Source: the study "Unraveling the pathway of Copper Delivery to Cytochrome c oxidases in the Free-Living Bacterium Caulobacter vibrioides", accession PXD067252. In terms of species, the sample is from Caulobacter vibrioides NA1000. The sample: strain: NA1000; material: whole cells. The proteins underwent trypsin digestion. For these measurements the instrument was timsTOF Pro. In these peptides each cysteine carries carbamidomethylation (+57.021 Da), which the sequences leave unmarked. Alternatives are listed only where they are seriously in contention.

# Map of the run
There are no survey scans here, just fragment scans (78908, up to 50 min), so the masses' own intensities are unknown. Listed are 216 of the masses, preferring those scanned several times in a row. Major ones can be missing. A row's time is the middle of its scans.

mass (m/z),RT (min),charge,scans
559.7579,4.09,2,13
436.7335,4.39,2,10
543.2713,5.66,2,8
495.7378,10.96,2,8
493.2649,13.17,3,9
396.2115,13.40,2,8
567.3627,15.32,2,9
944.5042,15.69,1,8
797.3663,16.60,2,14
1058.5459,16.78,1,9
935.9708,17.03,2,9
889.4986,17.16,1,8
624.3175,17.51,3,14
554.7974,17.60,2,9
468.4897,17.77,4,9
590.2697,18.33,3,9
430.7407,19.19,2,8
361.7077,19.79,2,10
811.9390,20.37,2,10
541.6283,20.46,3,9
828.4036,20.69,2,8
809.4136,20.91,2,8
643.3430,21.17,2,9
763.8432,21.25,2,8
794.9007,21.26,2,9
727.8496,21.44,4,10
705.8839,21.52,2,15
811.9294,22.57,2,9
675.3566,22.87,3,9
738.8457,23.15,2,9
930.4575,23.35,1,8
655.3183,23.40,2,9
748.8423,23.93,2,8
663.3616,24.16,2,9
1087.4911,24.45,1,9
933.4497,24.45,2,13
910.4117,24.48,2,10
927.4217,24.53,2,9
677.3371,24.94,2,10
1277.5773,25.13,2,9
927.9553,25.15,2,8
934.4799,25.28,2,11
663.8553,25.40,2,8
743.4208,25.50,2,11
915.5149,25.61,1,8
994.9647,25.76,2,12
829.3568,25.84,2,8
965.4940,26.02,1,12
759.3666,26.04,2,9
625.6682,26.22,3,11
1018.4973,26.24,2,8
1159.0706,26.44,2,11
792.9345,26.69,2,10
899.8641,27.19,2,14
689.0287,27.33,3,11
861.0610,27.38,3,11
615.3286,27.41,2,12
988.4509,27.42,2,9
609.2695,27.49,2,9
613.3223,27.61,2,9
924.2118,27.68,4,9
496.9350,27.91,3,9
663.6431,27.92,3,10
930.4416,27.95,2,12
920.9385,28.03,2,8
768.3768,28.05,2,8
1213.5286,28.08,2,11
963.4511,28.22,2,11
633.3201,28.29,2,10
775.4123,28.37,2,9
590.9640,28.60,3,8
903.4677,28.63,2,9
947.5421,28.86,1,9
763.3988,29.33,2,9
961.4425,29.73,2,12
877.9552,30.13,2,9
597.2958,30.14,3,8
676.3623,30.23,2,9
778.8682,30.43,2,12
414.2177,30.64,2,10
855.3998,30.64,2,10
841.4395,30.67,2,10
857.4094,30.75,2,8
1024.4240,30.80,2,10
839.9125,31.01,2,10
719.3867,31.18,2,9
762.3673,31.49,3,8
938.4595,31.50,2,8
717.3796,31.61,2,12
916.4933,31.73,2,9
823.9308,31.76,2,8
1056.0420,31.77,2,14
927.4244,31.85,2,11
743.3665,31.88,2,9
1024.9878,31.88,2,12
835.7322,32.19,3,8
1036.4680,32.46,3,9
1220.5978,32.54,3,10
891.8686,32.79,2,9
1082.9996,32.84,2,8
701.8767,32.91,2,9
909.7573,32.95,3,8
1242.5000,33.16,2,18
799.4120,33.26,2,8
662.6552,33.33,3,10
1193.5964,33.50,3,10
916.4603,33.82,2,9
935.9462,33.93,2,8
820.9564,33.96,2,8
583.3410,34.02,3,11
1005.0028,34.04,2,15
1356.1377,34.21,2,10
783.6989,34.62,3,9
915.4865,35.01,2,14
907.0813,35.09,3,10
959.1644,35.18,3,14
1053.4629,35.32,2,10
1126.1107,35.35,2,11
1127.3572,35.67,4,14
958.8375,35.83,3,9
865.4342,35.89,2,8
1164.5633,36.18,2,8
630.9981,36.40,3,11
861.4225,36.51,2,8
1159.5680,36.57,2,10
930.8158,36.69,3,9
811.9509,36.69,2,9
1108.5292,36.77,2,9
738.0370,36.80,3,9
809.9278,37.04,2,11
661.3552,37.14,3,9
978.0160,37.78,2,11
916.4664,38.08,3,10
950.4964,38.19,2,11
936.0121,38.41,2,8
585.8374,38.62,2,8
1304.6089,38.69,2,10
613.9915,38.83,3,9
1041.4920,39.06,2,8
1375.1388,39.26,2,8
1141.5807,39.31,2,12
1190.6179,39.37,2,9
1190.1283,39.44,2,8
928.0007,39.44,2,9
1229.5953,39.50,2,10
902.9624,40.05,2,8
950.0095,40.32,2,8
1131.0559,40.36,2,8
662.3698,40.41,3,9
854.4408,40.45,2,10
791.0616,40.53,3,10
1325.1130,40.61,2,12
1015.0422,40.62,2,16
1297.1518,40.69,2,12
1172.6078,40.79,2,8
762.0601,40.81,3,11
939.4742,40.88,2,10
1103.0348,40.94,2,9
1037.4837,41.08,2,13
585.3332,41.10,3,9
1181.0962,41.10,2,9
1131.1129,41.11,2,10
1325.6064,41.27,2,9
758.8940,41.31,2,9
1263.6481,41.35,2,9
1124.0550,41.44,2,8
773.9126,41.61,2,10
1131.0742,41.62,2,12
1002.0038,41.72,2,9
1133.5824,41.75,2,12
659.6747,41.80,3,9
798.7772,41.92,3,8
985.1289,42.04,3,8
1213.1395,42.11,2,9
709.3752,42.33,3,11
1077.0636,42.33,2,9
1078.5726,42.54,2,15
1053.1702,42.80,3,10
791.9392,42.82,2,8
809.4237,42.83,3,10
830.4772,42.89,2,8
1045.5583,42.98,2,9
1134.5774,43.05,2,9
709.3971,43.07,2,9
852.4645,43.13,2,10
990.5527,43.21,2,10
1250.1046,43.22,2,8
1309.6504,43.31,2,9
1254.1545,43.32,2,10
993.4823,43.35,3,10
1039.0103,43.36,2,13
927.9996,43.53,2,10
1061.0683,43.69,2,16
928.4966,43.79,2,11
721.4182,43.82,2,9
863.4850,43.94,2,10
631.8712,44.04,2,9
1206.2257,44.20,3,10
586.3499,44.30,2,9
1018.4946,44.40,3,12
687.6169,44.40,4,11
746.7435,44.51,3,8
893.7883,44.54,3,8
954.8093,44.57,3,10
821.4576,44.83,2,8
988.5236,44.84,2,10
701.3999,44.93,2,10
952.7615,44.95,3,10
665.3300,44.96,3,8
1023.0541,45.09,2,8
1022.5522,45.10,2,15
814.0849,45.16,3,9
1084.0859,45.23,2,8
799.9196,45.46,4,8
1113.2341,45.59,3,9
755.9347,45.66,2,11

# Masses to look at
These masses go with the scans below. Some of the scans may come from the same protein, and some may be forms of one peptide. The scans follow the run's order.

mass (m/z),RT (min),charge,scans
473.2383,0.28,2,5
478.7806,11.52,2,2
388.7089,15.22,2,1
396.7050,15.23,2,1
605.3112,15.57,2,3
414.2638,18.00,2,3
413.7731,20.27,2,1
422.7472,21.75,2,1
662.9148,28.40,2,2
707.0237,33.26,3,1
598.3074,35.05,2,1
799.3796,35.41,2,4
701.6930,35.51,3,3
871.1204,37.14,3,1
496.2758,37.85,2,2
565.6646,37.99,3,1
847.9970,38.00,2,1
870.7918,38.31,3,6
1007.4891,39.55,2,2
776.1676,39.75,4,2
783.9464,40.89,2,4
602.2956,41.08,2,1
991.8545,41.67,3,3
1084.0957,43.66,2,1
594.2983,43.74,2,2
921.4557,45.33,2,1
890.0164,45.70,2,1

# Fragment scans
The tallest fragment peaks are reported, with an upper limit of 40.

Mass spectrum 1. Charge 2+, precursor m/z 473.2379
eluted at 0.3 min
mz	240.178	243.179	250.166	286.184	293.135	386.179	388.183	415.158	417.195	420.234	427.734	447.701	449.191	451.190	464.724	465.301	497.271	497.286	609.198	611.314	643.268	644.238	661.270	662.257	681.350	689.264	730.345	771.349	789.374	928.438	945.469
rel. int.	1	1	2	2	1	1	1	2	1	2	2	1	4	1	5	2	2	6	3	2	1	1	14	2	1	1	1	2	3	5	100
ID: KRPDNCR
Posterior probability: 90%
Fragment matches: 386.179 (b6 2+) | 449.191 (y3) | 464.724 (precursor-NH3 2+) | 497.286 (b4) | 643.268 (y5-H2O) | 644.238 (y5-NH3) | 661.270 (y5) | 771.349 (b6) | 945.469 (precursor)

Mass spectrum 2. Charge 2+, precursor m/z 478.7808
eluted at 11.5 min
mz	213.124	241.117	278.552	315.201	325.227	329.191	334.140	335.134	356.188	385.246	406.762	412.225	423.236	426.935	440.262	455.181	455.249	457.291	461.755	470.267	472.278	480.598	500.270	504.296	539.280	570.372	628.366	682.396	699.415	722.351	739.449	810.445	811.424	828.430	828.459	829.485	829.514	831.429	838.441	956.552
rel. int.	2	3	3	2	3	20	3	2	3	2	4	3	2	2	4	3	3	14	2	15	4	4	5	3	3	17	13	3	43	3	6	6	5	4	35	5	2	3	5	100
ID: KEELKGPR
Posterior probability: 99%
Fragment matches: 241.117 (b2-NH3) | 329.191 (y3) | 440.262 (y4-NH3) | 457.291 (y4) | 470.267 (precursor-NH3 2+) | 472.278 (a4) | 500.270 (b4) | 570.372 (y5) | 628.366 (b5) | 682.396 (y6-NH3) | 699.415 (y6) | 810.445 (y7-H2O) | 811.424 (y7-NH3) | 828.459 (y7) | 956.552 (precursor)

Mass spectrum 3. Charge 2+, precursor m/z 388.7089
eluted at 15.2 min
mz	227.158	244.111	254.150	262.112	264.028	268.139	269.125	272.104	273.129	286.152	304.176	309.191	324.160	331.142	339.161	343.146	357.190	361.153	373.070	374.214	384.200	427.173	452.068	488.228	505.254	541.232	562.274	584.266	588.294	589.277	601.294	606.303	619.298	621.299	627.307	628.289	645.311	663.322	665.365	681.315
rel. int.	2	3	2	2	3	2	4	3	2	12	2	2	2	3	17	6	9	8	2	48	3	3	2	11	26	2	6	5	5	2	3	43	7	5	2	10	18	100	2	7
ID: LGTMAQR
Posterior probability: 99%
Fragment matches: 254.150 (b3-H2O) | 286.152 (y2-NH3) | 331.142 (int MAQ) | 357.190 (y3-NH3) | 361.153 (int GTMA) | 374.214 (y3) | 488.228 (y4-NH3) | 505.254 (y4) | 588.294 (y5-H2O) | 589.277 (y5-NH3) | 606.303 (y5) | 645.311 (y6-H2O) | 663.322 (y6)

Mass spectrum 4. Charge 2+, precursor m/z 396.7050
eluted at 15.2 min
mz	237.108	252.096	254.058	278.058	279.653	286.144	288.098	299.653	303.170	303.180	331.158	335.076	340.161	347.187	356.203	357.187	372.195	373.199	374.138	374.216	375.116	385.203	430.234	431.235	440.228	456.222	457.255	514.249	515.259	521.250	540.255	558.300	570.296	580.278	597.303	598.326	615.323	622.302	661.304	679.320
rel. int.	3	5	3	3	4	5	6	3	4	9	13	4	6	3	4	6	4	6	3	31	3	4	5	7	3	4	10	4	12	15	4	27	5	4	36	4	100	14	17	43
Against scan 3, this peptide measures about 15.99 Da heavier. The peaks in common include that scan's y3. Moved by the same mass: scan 3's y4 to 521.250, y5 to 622.302, y6 to 679.320.
ID: LGTM[+15.9949]AQR
Posterior probability: 99%
Fragment matches: 303.180 (y2) | 331.158 (y6-H2O 2+) | 340.161 (y6 2+) | 356.203 (y3-H2O) | 357.187 (y3-NH3) | 374.216 (y3) | 457.255 (y4-CH4SO) | 521.250 (y4) | 558.300 (y5-CH4SO) | 615.323 (y6-CH4SO) | 622.302 (y5) | 661.304 (y6-H2O) | 679.320 (y6)

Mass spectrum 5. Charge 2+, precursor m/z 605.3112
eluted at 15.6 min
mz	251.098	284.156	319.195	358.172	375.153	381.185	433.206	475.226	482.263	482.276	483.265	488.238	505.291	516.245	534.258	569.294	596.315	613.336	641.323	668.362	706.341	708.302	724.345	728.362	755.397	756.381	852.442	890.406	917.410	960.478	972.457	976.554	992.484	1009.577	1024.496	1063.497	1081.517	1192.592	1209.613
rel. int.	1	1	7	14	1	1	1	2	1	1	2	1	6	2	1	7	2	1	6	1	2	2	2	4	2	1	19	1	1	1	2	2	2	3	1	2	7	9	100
ID: KGGDPSVSYTAK
Posterior probability: 99%
Fragment matches: 319.195 (y3) | 358.172 (b4) | 475.226 (y9-H2O 2+) | 482.263 (y4) | 534.258 (int PSVSY) | 569.294 (y5) | 596.315 (precursor-H2O 2+) | 641.323 (b7) | 668.362 (y6) | 728.362 (b8) | 755.397 (y7) | 852.442 (y8) | 992.484 (b10) | 1024.496 (y10) | 1063.497 (b11) | 1081.517 (y11) | 1209.613 (precursor)

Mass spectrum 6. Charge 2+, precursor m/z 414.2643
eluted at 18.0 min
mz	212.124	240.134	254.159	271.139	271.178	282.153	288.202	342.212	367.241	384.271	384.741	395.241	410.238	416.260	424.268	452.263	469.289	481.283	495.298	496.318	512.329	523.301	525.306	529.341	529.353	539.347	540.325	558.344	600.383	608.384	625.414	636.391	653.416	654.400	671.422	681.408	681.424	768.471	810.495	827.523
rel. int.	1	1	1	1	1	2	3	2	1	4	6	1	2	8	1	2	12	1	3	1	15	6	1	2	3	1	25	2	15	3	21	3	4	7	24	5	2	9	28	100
ID: RAALGAIR
Posterior probability: 99%
Fragment matches: 271.178 (y2-NH3) | 282.153 (b3-NH3) | 288.202 (y2) | 342.212 (y3-NH3) | 395.241 (b4-NH3) | 416.260 (y4) | 452.263 (b5-NH3) | 469.289 (b5) | 512.329 (y5-NH3) | 523.301 (b6-NH3) | 529.341 (y5) | 540.325 (b6) | 600.383 (y6) | 625.414 (a7) | 636.391 (b7-NH3) | 653.416 (b7) | 654.400 (y7-NH3) | 671.422 (y7) | 827.523 (precursor)

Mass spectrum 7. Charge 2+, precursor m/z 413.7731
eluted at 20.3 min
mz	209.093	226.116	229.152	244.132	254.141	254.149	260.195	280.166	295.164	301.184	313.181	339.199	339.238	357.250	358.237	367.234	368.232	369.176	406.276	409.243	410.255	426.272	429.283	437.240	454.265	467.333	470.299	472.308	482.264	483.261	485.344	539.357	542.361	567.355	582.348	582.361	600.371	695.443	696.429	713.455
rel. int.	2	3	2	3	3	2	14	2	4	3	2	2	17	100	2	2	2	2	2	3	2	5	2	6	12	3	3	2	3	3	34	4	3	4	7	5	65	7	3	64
ID: LLDKPLK
Posterior probability: 99%
Fragment matches: 260.195 (y2) | 339.238 (y3-H2O) | 357.250 (y3) | 454.265 (int LDKP) | 467.333 (y4-H2O) | 470.299 (b4) | 485.344 (y4) | 539.357 (a5) | 567.355 (b5) | 582.361 (y5-H2O) | 600.371 (y5) | 695.443 (y6-H2O) | 696.429 (y6-NH3) | 713.455 (y6)

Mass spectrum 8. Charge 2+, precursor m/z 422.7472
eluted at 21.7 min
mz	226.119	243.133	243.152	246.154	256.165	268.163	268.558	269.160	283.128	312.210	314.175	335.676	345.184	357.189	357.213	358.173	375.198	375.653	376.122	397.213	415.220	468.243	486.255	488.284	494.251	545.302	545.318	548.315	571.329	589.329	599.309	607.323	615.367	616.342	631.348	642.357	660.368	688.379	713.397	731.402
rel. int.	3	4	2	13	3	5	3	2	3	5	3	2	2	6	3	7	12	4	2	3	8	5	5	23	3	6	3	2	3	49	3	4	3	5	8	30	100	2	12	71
ID: LAATIEAR
Posterior probability: 99%
Fragment matches: 243.133 (int IE) | 246.154 (y2) | 256.165 (b3) | 357.189 (y3-H2O) | 357.213 (b4) | 358.173 (y3-NH3) | 375.198 (y3) | 415.220 (int ATIE) | 488.284 (y4) | 589.329 (y5) | 642.357 (y6-H2O) | 660.368 (y6) | 713.397 (y7-H2O) | 731.402 (y7)

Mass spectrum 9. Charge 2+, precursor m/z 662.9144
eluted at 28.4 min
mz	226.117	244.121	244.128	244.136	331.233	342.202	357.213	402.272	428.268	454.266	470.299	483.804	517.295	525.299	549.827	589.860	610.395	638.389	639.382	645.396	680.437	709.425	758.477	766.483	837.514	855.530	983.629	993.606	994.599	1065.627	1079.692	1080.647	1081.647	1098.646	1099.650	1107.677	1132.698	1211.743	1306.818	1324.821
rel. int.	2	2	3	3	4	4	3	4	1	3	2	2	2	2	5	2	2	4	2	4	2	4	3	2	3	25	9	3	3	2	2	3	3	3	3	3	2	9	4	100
Against scan 7, the neutral mass is about 498.28 Da heavier. Shared peaks include scan 7's b4. Shifted by that mass: scan 7's y2 to 758.477 (y7 here), y3 to 855.530 (y8 here), y4 to 983.629 (y9 here), y5 to 1098.646 (y10 here), y6 to 1211.743 (y11 here).
ID: LLDKPLKDALAK
Posterior probability: 99%
Fragment matches: 331.233 (y3) | 342.202 (b3) | 357.213 (int LDK) | 402.272 (y4) | 428.268 (y8 2+) | 454.266 (int LDKP) | 470.299 (b4) | 483.804 (y9-NH3 2+) | 517.295 (y5) | 549.827 (y10 2+) | 589.860 (b11 2+) | 638.389 (int PLKDAL) | 645.396 (y6) | 680.437 (b6) | 758.477 (y7) | 837.514 (y8-H2O) | 855.530 (y8) | 983.629 (y9) | 994.599 (b9) | 1080.647 (y10-H2O) | 1081.647 (y10-NH3) | 1098.646 (y10) | 1099.650 (y10 isotope) | 1107.677 (b10) | 1211.743 (y11) | 1324.821 (precursor)

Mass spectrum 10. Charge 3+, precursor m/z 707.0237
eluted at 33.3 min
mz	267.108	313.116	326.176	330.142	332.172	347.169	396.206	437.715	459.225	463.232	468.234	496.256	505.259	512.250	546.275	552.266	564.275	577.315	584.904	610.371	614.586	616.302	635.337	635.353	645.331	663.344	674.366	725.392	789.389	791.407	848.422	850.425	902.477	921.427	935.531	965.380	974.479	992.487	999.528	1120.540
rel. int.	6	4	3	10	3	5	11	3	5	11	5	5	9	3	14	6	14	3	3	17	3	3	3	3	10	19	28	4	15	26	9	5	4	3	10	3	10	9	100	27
ID: HEPVTVQGSGQPLDPLM[+15.9949]AAR
Posterior probability: 99%
Fragment matches: 267.108 (b2) | 330.142 (int QGSG) | 332.172 (b6 2+) | 396.206 (b7 2+) | 459.225 (b9-H2O 2+) | 463.232 (b4) | 468.234 (b9 2+) | 546.275 (b5-H2O) | 552.266 (b11-NH3 2+) | 564.275 (b5) | 577.315 (y5) | 610.371 (y6-CH4SO) | 635.353 (a6) | 645.331 (b6-H2O) | 663.344 (b6) | 674.366 (y6) | 725.392 (y7-CH4SO) | 789.389 (y7) | 791.407 (b7) | 848.422 (b8) | 902.477 (y8) | 935.531 (y9-CH4SO) | 974.479 (b10-H2O) | 992.487 (b10) | 999.528 (y9) | 1120.540 (b11)

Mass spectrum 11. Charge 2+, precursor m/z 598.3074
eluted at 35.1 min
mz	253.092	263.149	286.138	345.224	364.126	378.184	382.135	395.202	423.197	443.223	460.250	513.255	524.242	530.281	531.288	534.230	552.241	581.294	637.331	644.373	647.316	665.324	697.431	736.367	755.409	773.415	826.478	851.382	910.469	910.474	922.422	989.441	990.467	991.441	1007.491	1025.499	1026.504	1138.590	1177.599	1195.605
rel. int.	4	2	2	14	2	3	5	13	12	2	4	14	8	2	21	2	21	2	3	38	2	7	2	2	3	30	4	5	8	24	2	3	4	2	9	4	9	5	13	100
ID: GLDHEIADAVR
Posterior probability: 99%
Fragment matches: 253.092 (int DH) | 286.138 (b3) | 345.224 (y3) | 364.126 (int DHE-H2O) | 382.135 (int DHE) | 395.202 (a4) | 423.197 (b4) | 443.223 (y4-NH3) | 460.250 (y4) | 513.255 (y9 2+) | 524.242 (a5) | 531.288 (y5) | 534.230 (b5-H2O) | 552.241 (b5) | 637.331 (a6) | 644.373 (y6) | 647.316 (b6-H2O) | 665.324 (b6) | 736.367 (b7) | 755.409 (y7-H2O) | 773.415 (y7) | 851.382 (b8) | 910.474 (y8) | 922.422 (b9) | 1007.491 (y9-H2O) | 1025.499 (y9) | 1138.590 (y10) | 1195.605 (precursor)

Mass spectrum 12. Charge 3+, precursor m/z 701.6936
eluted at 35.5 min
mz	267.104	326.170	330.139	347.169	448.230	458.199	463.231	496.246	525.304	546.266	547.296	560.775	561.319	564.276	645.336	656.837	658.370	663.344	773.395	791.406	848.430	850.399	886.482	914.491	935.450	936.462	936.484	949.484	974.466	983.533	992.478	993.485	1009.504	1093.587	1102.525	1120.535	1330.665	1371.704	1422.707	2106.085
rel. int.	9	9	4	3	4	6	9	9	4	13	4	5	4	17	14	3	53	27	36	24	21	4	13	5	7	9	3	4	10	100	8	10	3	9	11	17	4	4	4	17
Relative to scan 10, the neutral mass is about 15.99 Da lighter. Shared peaks include that scan's b2, b4, b5, b6, b7, b8, b10 and b11. Shifted by that mass: that scan's y5 to 561.319, y6 to 658.370, y7 to 773.395, y8 to 886.482, y9 to 983.533.
ID: HEPVTVQGSGQPLDPLMAAR
Posterior probability: 99%
Fragment matches: 267.104 (b2) | 326.170 (int EPV) | 330.139 (int QGSG) | 448.230 (y4) | 463.231 (b4) | 525.304 (int PVTVQ) | 546.266 (b5-H2O) | 547.296 (y10-H2O 2+) | 560.775 (b11 2+) | 561.319 (y5) | 564.276 (b5) | 645.336 (b6-H2O) | 656.837 (y13 2+) | 658.370 (y6) | 663.344 (b6) | 773.395 (y7) | 791.406 (b7) | 848.430 (b8) | 886.482 (y8) | 935.450 (b9) | 974.466 (b10-H2O) | 983.533 (y9) | 992.478 (b10) | 993.485 (b10 isotope) | 1093.587 (y10-H2O) | 1102.525 (b11-H2O) | 1120.535 (b11) | 1330.665 (b13) | 1422.707 (y14-H2O)

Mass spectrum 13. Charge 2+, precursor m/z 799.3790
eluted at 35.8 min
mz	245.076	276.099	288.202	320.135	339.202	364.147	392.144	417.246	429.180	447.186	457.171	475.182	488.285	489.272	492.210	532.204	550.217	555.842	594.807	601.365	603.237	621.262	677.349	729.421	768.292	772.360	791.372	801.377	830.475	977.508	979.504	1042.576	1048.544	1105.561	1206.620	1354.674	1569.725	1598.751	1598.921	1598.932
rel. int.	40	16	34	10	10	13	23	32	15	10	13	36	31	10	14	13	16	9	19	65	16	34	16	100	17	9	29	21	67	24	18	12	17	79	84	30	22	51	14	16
ID: EDFTGAM[+15.9949]TQLAELR
Posterior probability: 99%
Fragment matches: 245.076 (b2) | 276.099 (int GAM[+15.9949]) | 288.202 (y2) | 364.147 (a3) | 392.144 (b3) | 417.246 (y3) | 475.182 (b4-H2O) | 488.285 (y4) | 532.204 (b5-H2O) | 550.217 (b5) | 594.807 (y11-H2O 2+) | 601.365 (y5) | 603.237 (b6-H2O) | 621.262 (b6) | 677.349 (y12 2+) | 729.421 (y6) | 768.292 (b7) | 830.475 (y7) | 977.508 (y8) | 1048.544 (y9) | 1105.561 (y10) | 1206.620 (y11)

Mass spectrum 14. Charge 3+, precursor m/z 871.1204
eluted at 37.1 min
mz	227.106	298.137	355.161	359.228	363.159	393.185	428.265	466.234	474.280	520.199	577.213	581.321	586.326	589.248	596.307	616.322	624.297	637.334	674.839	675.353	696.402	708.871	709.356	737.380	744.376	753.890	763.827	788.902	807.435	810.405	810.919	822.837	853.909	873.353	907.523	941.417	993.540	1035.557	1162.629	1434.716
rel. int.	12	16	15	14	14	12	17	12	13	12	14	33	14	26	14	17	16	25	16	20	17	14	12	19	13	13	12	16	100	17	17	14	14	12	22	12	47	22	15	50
ID: KGALPTGAPAEPAADSAAEVGLYN[+0.9840]ALR
Posterior probability: 80%
Also possible: something else (confidence 20%)
Fragment matches: 355.161 (int PAAD) | 466.234 (int PAEPA) | 581.321 (b13 2+) | 637.334 (y5) | 696.402 (b8) | 708.871 (b16-H2O 2+) | 709.356 (b16-NH3 2+) | 744.376 (b17-H2O 2+) | 788.902 (b18 2+) | 807.435 (y7) | 993.540 (b11) | 1035.557 (y9) | 1434.716 (b16)

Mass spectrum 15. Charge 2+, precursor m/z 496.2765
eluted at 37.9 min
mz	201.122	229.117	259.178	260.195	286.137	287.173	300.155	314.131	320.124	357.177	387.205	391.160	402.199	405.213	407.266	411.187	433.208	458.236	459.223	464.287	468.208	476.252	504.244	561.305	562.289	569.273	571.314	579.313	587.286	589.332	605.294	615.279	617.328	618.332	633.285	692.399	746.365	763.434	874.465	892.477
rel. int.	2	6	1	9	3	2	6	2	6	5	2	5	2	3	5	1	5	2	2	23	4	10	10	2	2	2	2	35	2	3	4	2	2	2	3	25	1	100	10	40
ID: VEALDGFLK
Posterior probability: 99%
Fragment matches: 201.122 (a2) | 229.117 (b2) | 260.195 (y2) | 300.155 (b3) | 320.124 (int DGF) | 357.177 (int ALDG) | 407.266 (y3) | 433.208 (int LDGF) | 464.287 (y4) | 561.305 (y5-H2O) | 562.289 (y5-NH3) | 579.313 (y5) | 692.399 (y6) | 763.434 (y7) | 874.465 (y8-H2O) | 892.477 (y8)

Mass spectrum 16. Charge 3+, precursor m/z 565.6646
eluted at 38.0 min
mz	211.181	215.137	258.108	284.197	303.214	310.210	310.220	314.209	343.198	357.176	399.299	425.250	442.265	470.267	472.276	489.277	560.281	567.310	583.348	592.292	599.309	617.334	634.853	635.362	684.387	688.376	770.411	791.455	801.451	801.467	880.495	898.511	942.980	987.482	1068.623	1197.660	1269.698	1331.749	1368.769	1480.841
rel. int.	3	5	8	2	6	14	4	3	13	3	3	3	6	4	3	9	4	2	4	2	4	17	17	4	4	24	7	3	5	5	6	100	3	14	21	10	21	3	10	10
ID: LTLVAEGLPLAQADRK
Posterior probability: 99%
Fragment matches: 215.137 (b2) | 258.108 (int AEG) | 284.197 (int LVA) | 303.214 (y2) | 310.210 (b3-H2O) | 314.209 (int TLV) | 357.176 (int VAEG) | 489.277 (y4) | 617.334 (y5) | 634.853 (y12 2+) | 684.387 (b7) | 688.376 (y6) | 791.455 (y15 2+) | 801.451 (y7) | 880.495 (y8-H2O) | 898.511 (y8) | 1068.623 (y10) | 1197.660 (y11) | 1480.841 (y14)

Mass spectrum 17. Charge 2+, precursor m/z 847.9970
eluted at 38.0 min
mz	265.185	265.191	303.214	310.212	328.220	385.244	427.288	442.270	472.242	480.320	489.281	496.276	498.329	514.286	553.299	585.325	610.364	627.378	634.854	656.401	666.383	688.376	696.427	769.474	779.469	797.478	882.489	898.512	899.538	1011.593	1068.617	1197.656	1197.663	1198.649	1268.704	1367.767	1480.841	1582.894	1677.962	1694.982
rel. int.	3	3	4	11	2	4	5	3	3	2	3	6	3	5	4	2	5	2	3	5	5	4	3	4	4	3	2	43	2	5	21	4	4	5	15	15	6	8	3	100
Same neutral mass as scan 16, at another charge and at about the same time. The peaks in common include that scan's y2, y4, y6, y8, y10, y11, y12 2+ and y14.
ID: LTLVAEGLPLAQADRK
Posterior probability: 99%
Fragment matches: 303.214 (y2) | 310.212 (b3-H2O) | 328.220 (b3) | 385.244 (int TLVA) | 427.288 (b4) | 480.320 (b5-H2O) | 489.281 (y4) | 498.329 (b5) | 627.378 (b6) | 634.854 (y12 2+) | 666.383 (b7-H2O) | 688.376 (y6) | 779.469 (b8-H2O) | 797.478 (b8) | 898.512 (y8) | 1011.593 (y9) | 1068.617 (y10) | 1197.656 (y11) | 1198.649 (y11 isotope) | 1268.704 (y12) | 1367.767 (y13) | 1480.841 (y14) | 1694.982 (precursor)

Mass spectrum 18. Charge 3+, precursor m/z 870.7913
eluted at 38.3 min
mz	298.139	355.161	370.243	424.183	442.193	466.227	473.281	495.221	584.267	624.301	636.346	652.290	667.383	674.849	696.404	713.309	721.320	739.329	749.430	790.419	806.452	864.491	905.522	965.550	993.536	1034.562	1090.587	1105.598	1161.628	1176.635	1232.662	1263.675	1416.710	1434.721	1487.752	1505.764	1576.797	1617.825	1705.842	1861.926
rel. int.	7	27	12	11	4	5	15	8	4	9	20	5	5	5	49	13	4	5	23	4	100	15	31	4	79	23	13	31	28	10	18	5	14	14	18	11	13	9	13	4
ID: KGALPTGAPAEPAADSAAEVGLYNALR
Posterior probability: 99%
Fragment matches: 298.139 (int PAE) | 355.161 (int PAAD) | 370.243 (b4) | 442.193 (int PAADS) | 466.227 (int PAEPA) | 473.281 (y4) | 636.346 (y5) | 696.404 (b8) | 749.430 (y6) | 806.452 (y7) | 864.491 (b10) | 905.522 (y8) | 993.536 (b11) | 1034.562 (y9) | 1090.587 (b12) | 1105.598 (y10) | 1161.628 (b13) | 1176.635 (y11) | 1232.662 (b14) | 1263.675 (y12) | 1416.710 (b16-H2O) | 1434.721 (b16) | 1487.752 (b17-H2O) | 1505.764 (b17) | 1576.797 (b18) | 1617.825 (y16) | 1705.842 (b19) | 1861.926 (b21)

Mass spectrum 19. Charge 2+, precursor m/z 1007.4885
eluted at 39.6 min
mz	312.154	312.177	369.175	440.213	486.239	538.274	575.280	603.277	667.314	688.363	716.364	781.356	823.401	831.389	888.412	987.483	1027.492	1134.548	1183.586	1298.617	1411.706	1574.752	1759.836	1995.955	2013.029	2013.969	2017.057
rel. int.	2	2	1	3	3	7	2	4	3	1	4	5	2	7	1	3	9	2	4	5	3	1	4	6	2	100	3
ID: GPVDAYLDGVFVNEPEHR
Posterior probability: 99%
Fragment matches: 312.154 (int PVD) | 312.177 (y2) | 369.175 (b4) | 440.213 (b5) | 538.274 (y4) | 575.280 (a6) | 603.277 (b6) | 667.314 (y5) | 688.363 (a7) | 716.364 (b7) | 781.356 (y6) | 823.401 (y14 2+) | 831.389 (b8) | 888.412 (b9) | 987.483 (b10) | 1027.492 (y8) | 1134.548 (b11) | 1183.586 (y10) | 1298.617 (y11) | 1411.706 (y12) | 1574.752 (y13) | 2013.969 (precursor)

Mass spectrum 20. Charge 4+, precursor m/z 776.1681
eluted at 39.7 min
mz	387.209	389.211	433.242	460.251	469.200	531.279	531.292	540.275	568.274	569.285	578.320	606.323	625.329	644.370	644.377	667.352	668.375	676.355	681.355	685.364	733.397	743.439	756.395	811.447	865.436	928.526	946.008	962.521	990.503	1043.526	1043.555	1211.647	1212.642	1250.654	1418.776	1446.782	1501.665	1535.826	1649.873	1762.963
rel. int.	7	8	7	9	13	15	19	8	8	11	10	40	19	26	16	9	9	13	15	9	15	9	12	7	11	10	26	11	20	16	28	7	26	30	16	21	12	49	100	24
ID: KAGEEGLAPHFITIANIQPADGGAVIAAGNAK
Posterior probability: 99%
Fragment matches: 389.211 (y4) | 460.251 (y5) | 531.292 (y6) | 569.285 (b11 2+) | 606.323 (y14 2+) | 644.370 (y7) | 667.352 (b7-H2O) | 676.355 (b13 2+) | 685.364 (b7) | 743.439 (y8) | 756.395 (b8) | 928.526 (y11) | 946.008 (b18 2+) | 990.503 (b10) | 1043.555 (y12) | 1211.647 (y14) | 1250.654 (b12) | 1446.782 (b14-H2O) | 1535.826 (b15) | 1649.873 (b16) | 1762.963 (b17)

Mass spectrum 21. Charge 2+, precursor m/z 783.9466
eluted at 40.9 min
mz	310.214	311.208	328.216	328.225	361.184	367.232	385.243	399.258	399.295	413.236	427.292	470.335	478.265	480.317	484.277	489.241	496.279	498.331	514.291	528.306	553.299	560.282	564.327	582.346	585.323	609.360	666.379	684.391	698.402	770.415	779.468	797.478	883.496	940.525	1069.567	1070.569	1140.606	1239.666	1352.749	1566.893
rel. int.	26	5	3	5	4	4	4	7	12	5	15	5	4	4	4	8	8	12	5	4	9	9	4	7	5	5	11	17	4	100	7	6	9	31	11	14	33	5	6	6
Against scan 16, this peptide measures about 128.09 Da lighter. The peaks in common include scan 16's b7. Moved by the same mass: that scan's y4 to 361.184 (y3 here), y5 to 489.241 (y4 here), y6 to 560.282 (y5 here), y8 to 770.415 (y7 here), y10 to 940.525 (y9 here).
ID: LTLVAEGLPLAQADR
Posterior probability: 99%
Fragment matches: 310.214 (b3-H2O) | 328.225 (b3) | 361.184 (y3) | 385.243 (int TLVA) | 399.295 (a4) | 427.292 (b4) | 470.335 (a5) | 480.317 (b5-H2O) | 489.241 (y4) | 498.331 (b5) | 560.282 (y5) | 609.360 (b6-H2O) | 666.379 (b7-H2O) | 684.391 (b7) | 770.415 (y7) | 779.468 (b8-H2O) | 797.478 (b8) | 883.496 (y8) | 940.525 (y9) | 1069.567 (y10) | 1070.569 (y10 isotope) | 1140.606 (y11) | 1239.666 (y12) | 1352.749 (y13) | 1566.893 (precursor)

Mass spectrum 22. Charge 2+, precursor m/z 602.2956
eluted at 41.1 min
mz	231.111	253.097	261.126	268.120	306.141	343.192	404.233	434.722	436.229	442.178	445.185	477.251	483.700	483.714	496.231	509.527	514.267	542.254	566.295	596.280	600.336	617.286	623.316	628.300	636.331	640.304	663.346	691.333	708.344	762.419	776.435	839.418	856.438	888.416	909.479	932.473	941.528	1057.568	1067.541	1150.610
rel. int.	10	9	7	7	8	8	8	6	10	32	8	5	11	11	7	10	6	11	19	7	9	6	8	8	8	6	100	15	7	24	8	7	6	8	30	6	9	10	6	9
ID: M[+15.9949]FFVPYLDR
Posterior probability: 99%
Fragment matches: 231.111 (b2-CH4SO) | 442.178 (b3) | 477.251 (b4-CH4SO) | 566.295 (y4) | 663.346 (y5) | 762.419 (y6) | 909.479 (y7)

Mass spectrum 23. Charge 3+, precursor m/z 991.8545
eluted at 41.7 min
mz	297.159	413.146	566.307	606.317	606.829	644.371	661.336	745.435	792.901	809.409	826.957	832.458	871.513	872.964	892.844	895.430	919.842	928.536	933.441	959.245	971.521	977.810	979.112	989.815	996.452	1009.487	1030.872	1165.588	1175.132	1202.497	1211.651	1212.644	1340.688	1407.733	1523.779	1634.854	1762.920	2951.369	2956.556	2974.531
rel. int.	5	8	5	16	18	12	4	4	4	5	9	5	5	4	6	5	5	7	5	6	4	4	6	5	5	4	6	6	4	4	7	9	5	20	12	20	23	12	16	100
Against scan 20, the neutral mass is about 128.10 Da lighter. The peaks in common include that scan's y7, y11, y14 and y14 2+. Moved by the same mass: scan 20's b15 to 1407.733 (b14 here), b17 to 1634.854 (b16 here).
ID: AGEEGLAPHFITIANIQPADGGAVIAAGNAK
Posterior probability: 60%
Also possible: something else (confidence 40%)
Fragment matches: 297.159 (int QPA) | 606.317 (y14 2+) | 644.371 (y7) | 661.336 (y15-H2O 2+) | 809.409 (b16-NH3 2+) | 871.513 (y10) | 872.964 (b17-H2O 2+) | 928.536 (y11) | 1009.487 (b10) | 1165.588 (b24 2+) | 1211.651 (y14) | 1212.644 (y14 isotope) | 1407.733 (b14) | 1634.854 (b16) | 1762.920 (b17)

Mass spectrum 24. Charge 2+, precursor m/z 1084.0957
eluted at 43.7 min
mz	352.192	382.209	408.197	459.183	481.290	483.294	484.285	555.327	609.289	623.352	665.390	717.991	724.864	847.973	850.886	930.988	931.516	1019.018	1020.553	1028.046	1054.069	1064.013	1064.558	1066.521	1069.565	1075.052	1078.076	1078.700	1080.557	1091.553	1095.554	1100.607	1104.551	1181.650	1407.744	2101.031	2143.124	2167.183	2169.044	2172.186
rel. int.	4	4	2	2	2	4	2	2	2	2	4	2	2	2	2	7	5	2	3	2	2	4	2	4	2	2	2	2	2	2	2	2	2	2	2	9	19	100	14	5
ID: LPNGVALAQDSLVSTFAPAPAK
Posterior probability: 60%
Also possible: something else (confidence 40%)
Fragment matches: 382.209 (b4) | 483.294 (y5) | 665.390 (b7) | 1019.018 (y21-NH3 2+) | 2167.183 (precursor)

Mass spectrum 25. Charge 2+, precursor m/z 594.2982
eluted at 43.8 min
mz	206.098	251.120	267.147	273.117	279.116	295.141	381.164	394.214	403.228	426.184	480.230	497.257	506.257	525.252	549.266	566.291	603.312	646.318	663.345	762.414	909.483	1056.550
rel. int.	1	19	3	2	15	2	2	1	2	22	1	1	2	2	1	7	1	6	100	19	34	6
Relative to scan 22, the neutral mass is about 15.99 Da lighter. The peaks in common include that scan's y4, y5, y6 and y7. Shifted by that mass: scan 22's b3 to 426.184.
ID: MFFVPYLDR
Posterior probability: 99%
Fragment matches: 251.120 (a2) | 267.147 (int FF-CO) | 273.117 (y2-NH3) | 279.116 (b2) | 295.141 (int FF) | 394.214 (int FFV) | 403.228 (y3) | 426.184 (b3) | 497.257 (a4) | 525.252 (b4) | 549.266 (y4-NH3) | 566.291 (y4) | 646.318 (y5-NH3) | 663.345 (y5) | 762.414 (y6) | 909.483 (y7) | 1056.550 (y8)

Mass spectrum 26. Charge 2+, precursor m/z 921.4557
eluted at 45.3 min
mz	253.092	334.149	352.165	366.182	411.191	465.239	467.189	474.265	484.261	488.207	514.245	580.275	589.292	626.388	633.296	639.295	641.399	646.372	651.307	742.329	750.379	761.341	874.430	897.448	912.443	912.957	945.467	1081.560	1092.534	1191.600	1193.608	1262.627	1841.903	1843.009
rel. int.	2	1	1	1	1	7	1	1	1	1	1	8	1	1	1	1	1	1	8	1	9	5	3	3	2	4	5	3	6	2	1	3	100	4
ID: HDLVDAVFALGDDDLAR
Posterior probability: 99%
Fragment matches: 253.092 (b2) | 366.182 (b3) | 465.239 (b4) | 474.265 (y4) | 580.275 (b5) | 589.292 (y5) | 633.296 (b6-H2O) | 651.307 (b6) | 742.329 (b14 2+) | 750.379 (b7) | 761.341 (y7) | 874.430 (y8) | 897.448 (b8) | 912.443 (precursor-H2O 2+) | 912.957 (precursor-NH3 2+) | 945.467 (y9) | 1081.560 (b10) | 1092.534 (y10) | 1191.600 (y11) | 1262.627 (y12) | 1841.903 (precursor)

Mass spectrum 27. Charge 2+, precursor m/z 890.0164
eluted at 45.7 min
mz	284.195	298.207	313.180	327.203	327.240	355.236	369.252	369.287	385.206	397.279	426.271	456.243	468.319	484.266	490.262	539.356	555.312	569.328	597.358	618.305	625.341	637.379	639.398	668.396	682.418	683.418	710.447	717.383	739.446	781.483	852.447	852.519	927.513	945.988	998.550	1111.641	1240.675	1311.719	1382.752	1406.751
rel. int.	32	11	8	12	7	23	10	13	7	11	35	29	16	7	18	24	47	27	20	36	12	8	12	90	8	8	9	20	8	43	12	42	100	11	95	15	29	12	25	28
ID: IVALAAEIAPLVGADVEK
Posterior probability: 99%
Fragment matches: 284.195 (b3) | 327.203 (int ALAA) | 355.236 (int VALA) | 369.287 (a4) | 385.206 (int LAAE) | 397.279 (b4) | 468.319 (b5) | 539.356 (b6) | 618.305 (y6) | 668.396 (b7) | 717.383 (y7) | 781.483 (b8) | 852.519 (b9) | 927.513 (y9) | 998.550 (y10) | 1111.641 (y11) | 1240.675 (y12) | 1311.719 (y13) | 1382.752 (y14)

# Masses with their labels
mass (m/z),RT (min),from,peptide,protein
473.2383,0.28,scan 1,KRPDNCR,Lipoprotein (A0A0H3C9H7)
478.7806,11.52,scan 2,KEELKGPR,glyS
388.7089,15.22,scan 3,LGTMAQR,glyS
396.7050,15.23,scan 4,LGTM[+15.9949]AQR,glyS
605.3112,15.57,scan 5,KGGDPSVSYTAK,hisE
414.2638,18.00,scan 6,RAALGAIR,glyS
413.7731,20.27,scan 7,LLDKPLK,glyS
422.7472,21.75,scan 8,LAATIEAR,hisE
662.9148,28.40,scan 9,LLDKPLKDALAK,glyS
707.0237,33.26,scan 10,HEPVTVQGSGQPLDPLM[+15.9949]AAR,Lipoprotein (A0A0H3C9H7)
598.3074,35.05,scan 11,GLDHEIADAVR,glyS
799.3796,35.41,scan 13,EDFTGAM[+15.9949]TQLAELR,glyS
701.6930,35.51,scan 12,HEPVTVQGSGQPLDPLMAAR,Lipoprotein (A0A0H3C9H7)
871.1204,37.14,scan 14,KGALPTGAPAEPAADSAAEVGLYN[+0.9840]ALR (uncertain),"glyS, if the peptide is right"
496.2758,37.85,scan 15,VEALDGFLK,glyS
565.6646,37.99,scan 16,LTLVAEGLPLAQADRK,glyS
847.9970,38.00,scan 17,LTLVAEGLPLAQADRK,glyS
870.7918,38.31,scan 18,KGALPTGAPAEPAADSAAEVGLYNALR,glyS
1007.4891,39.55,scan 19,GPVDAYLDGVFVNEPEHR,glyS
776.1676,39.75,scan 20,KAGEEGLAPHFITIANIQPADGGAVIAAGNAK,glyS
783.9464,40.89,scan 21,LTLVAEGLPLAQADR,glyS
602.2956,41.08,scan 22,M[+15.9949]FFVPYLDR,glyS
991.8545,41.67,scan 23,AGEEGLAPHFITIANIQPADGGAVIAAGNAK (uncertain),"glyS, if the peptide is right"
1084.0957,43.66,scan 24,LPNGVALAQDSLVSTFAPAPAK (uncertain),"Tryptophan halogenase (A0A0H3CDD3), if the peptide is right"
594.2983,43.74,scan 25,MFFVPYLDR,glyS
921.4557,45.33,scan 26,HDLVDAVFALGDDDLAR,glyS
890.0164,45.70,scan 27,IVALAAEIAPLVGADVEK,glyS

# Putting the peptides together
- Scans 1, 10 and 12: 2 peptides of Lipoprotein (CCNA_02597, A0A0H3C9H7). These scans cover residues 29-48 and 87-93 of its 126 residues.
- Scans 2, 3, 4, 6, 7, 9, 11, 13, 15, 16, 17, 18, 19, 20, 21, 22, 25, 26 and 27: 16 peptides of Glycine--tRNA ligase beta subunit (glyS, A0A0H3C804). These scans cover residues 52-74, 279-310, 347-353, 357-374, 410-420, 471-478, 491-499, 544-560, 565-573 and 597-667 of its 692 residues. Scans 14 and 23 may belong here too.
- Scans 5 and 8: 2 peptides of Phosphoribosyl-ATP pyrophosphatase (hisE, B8GW16). These scans cover residues 12-31 of its 107 residues.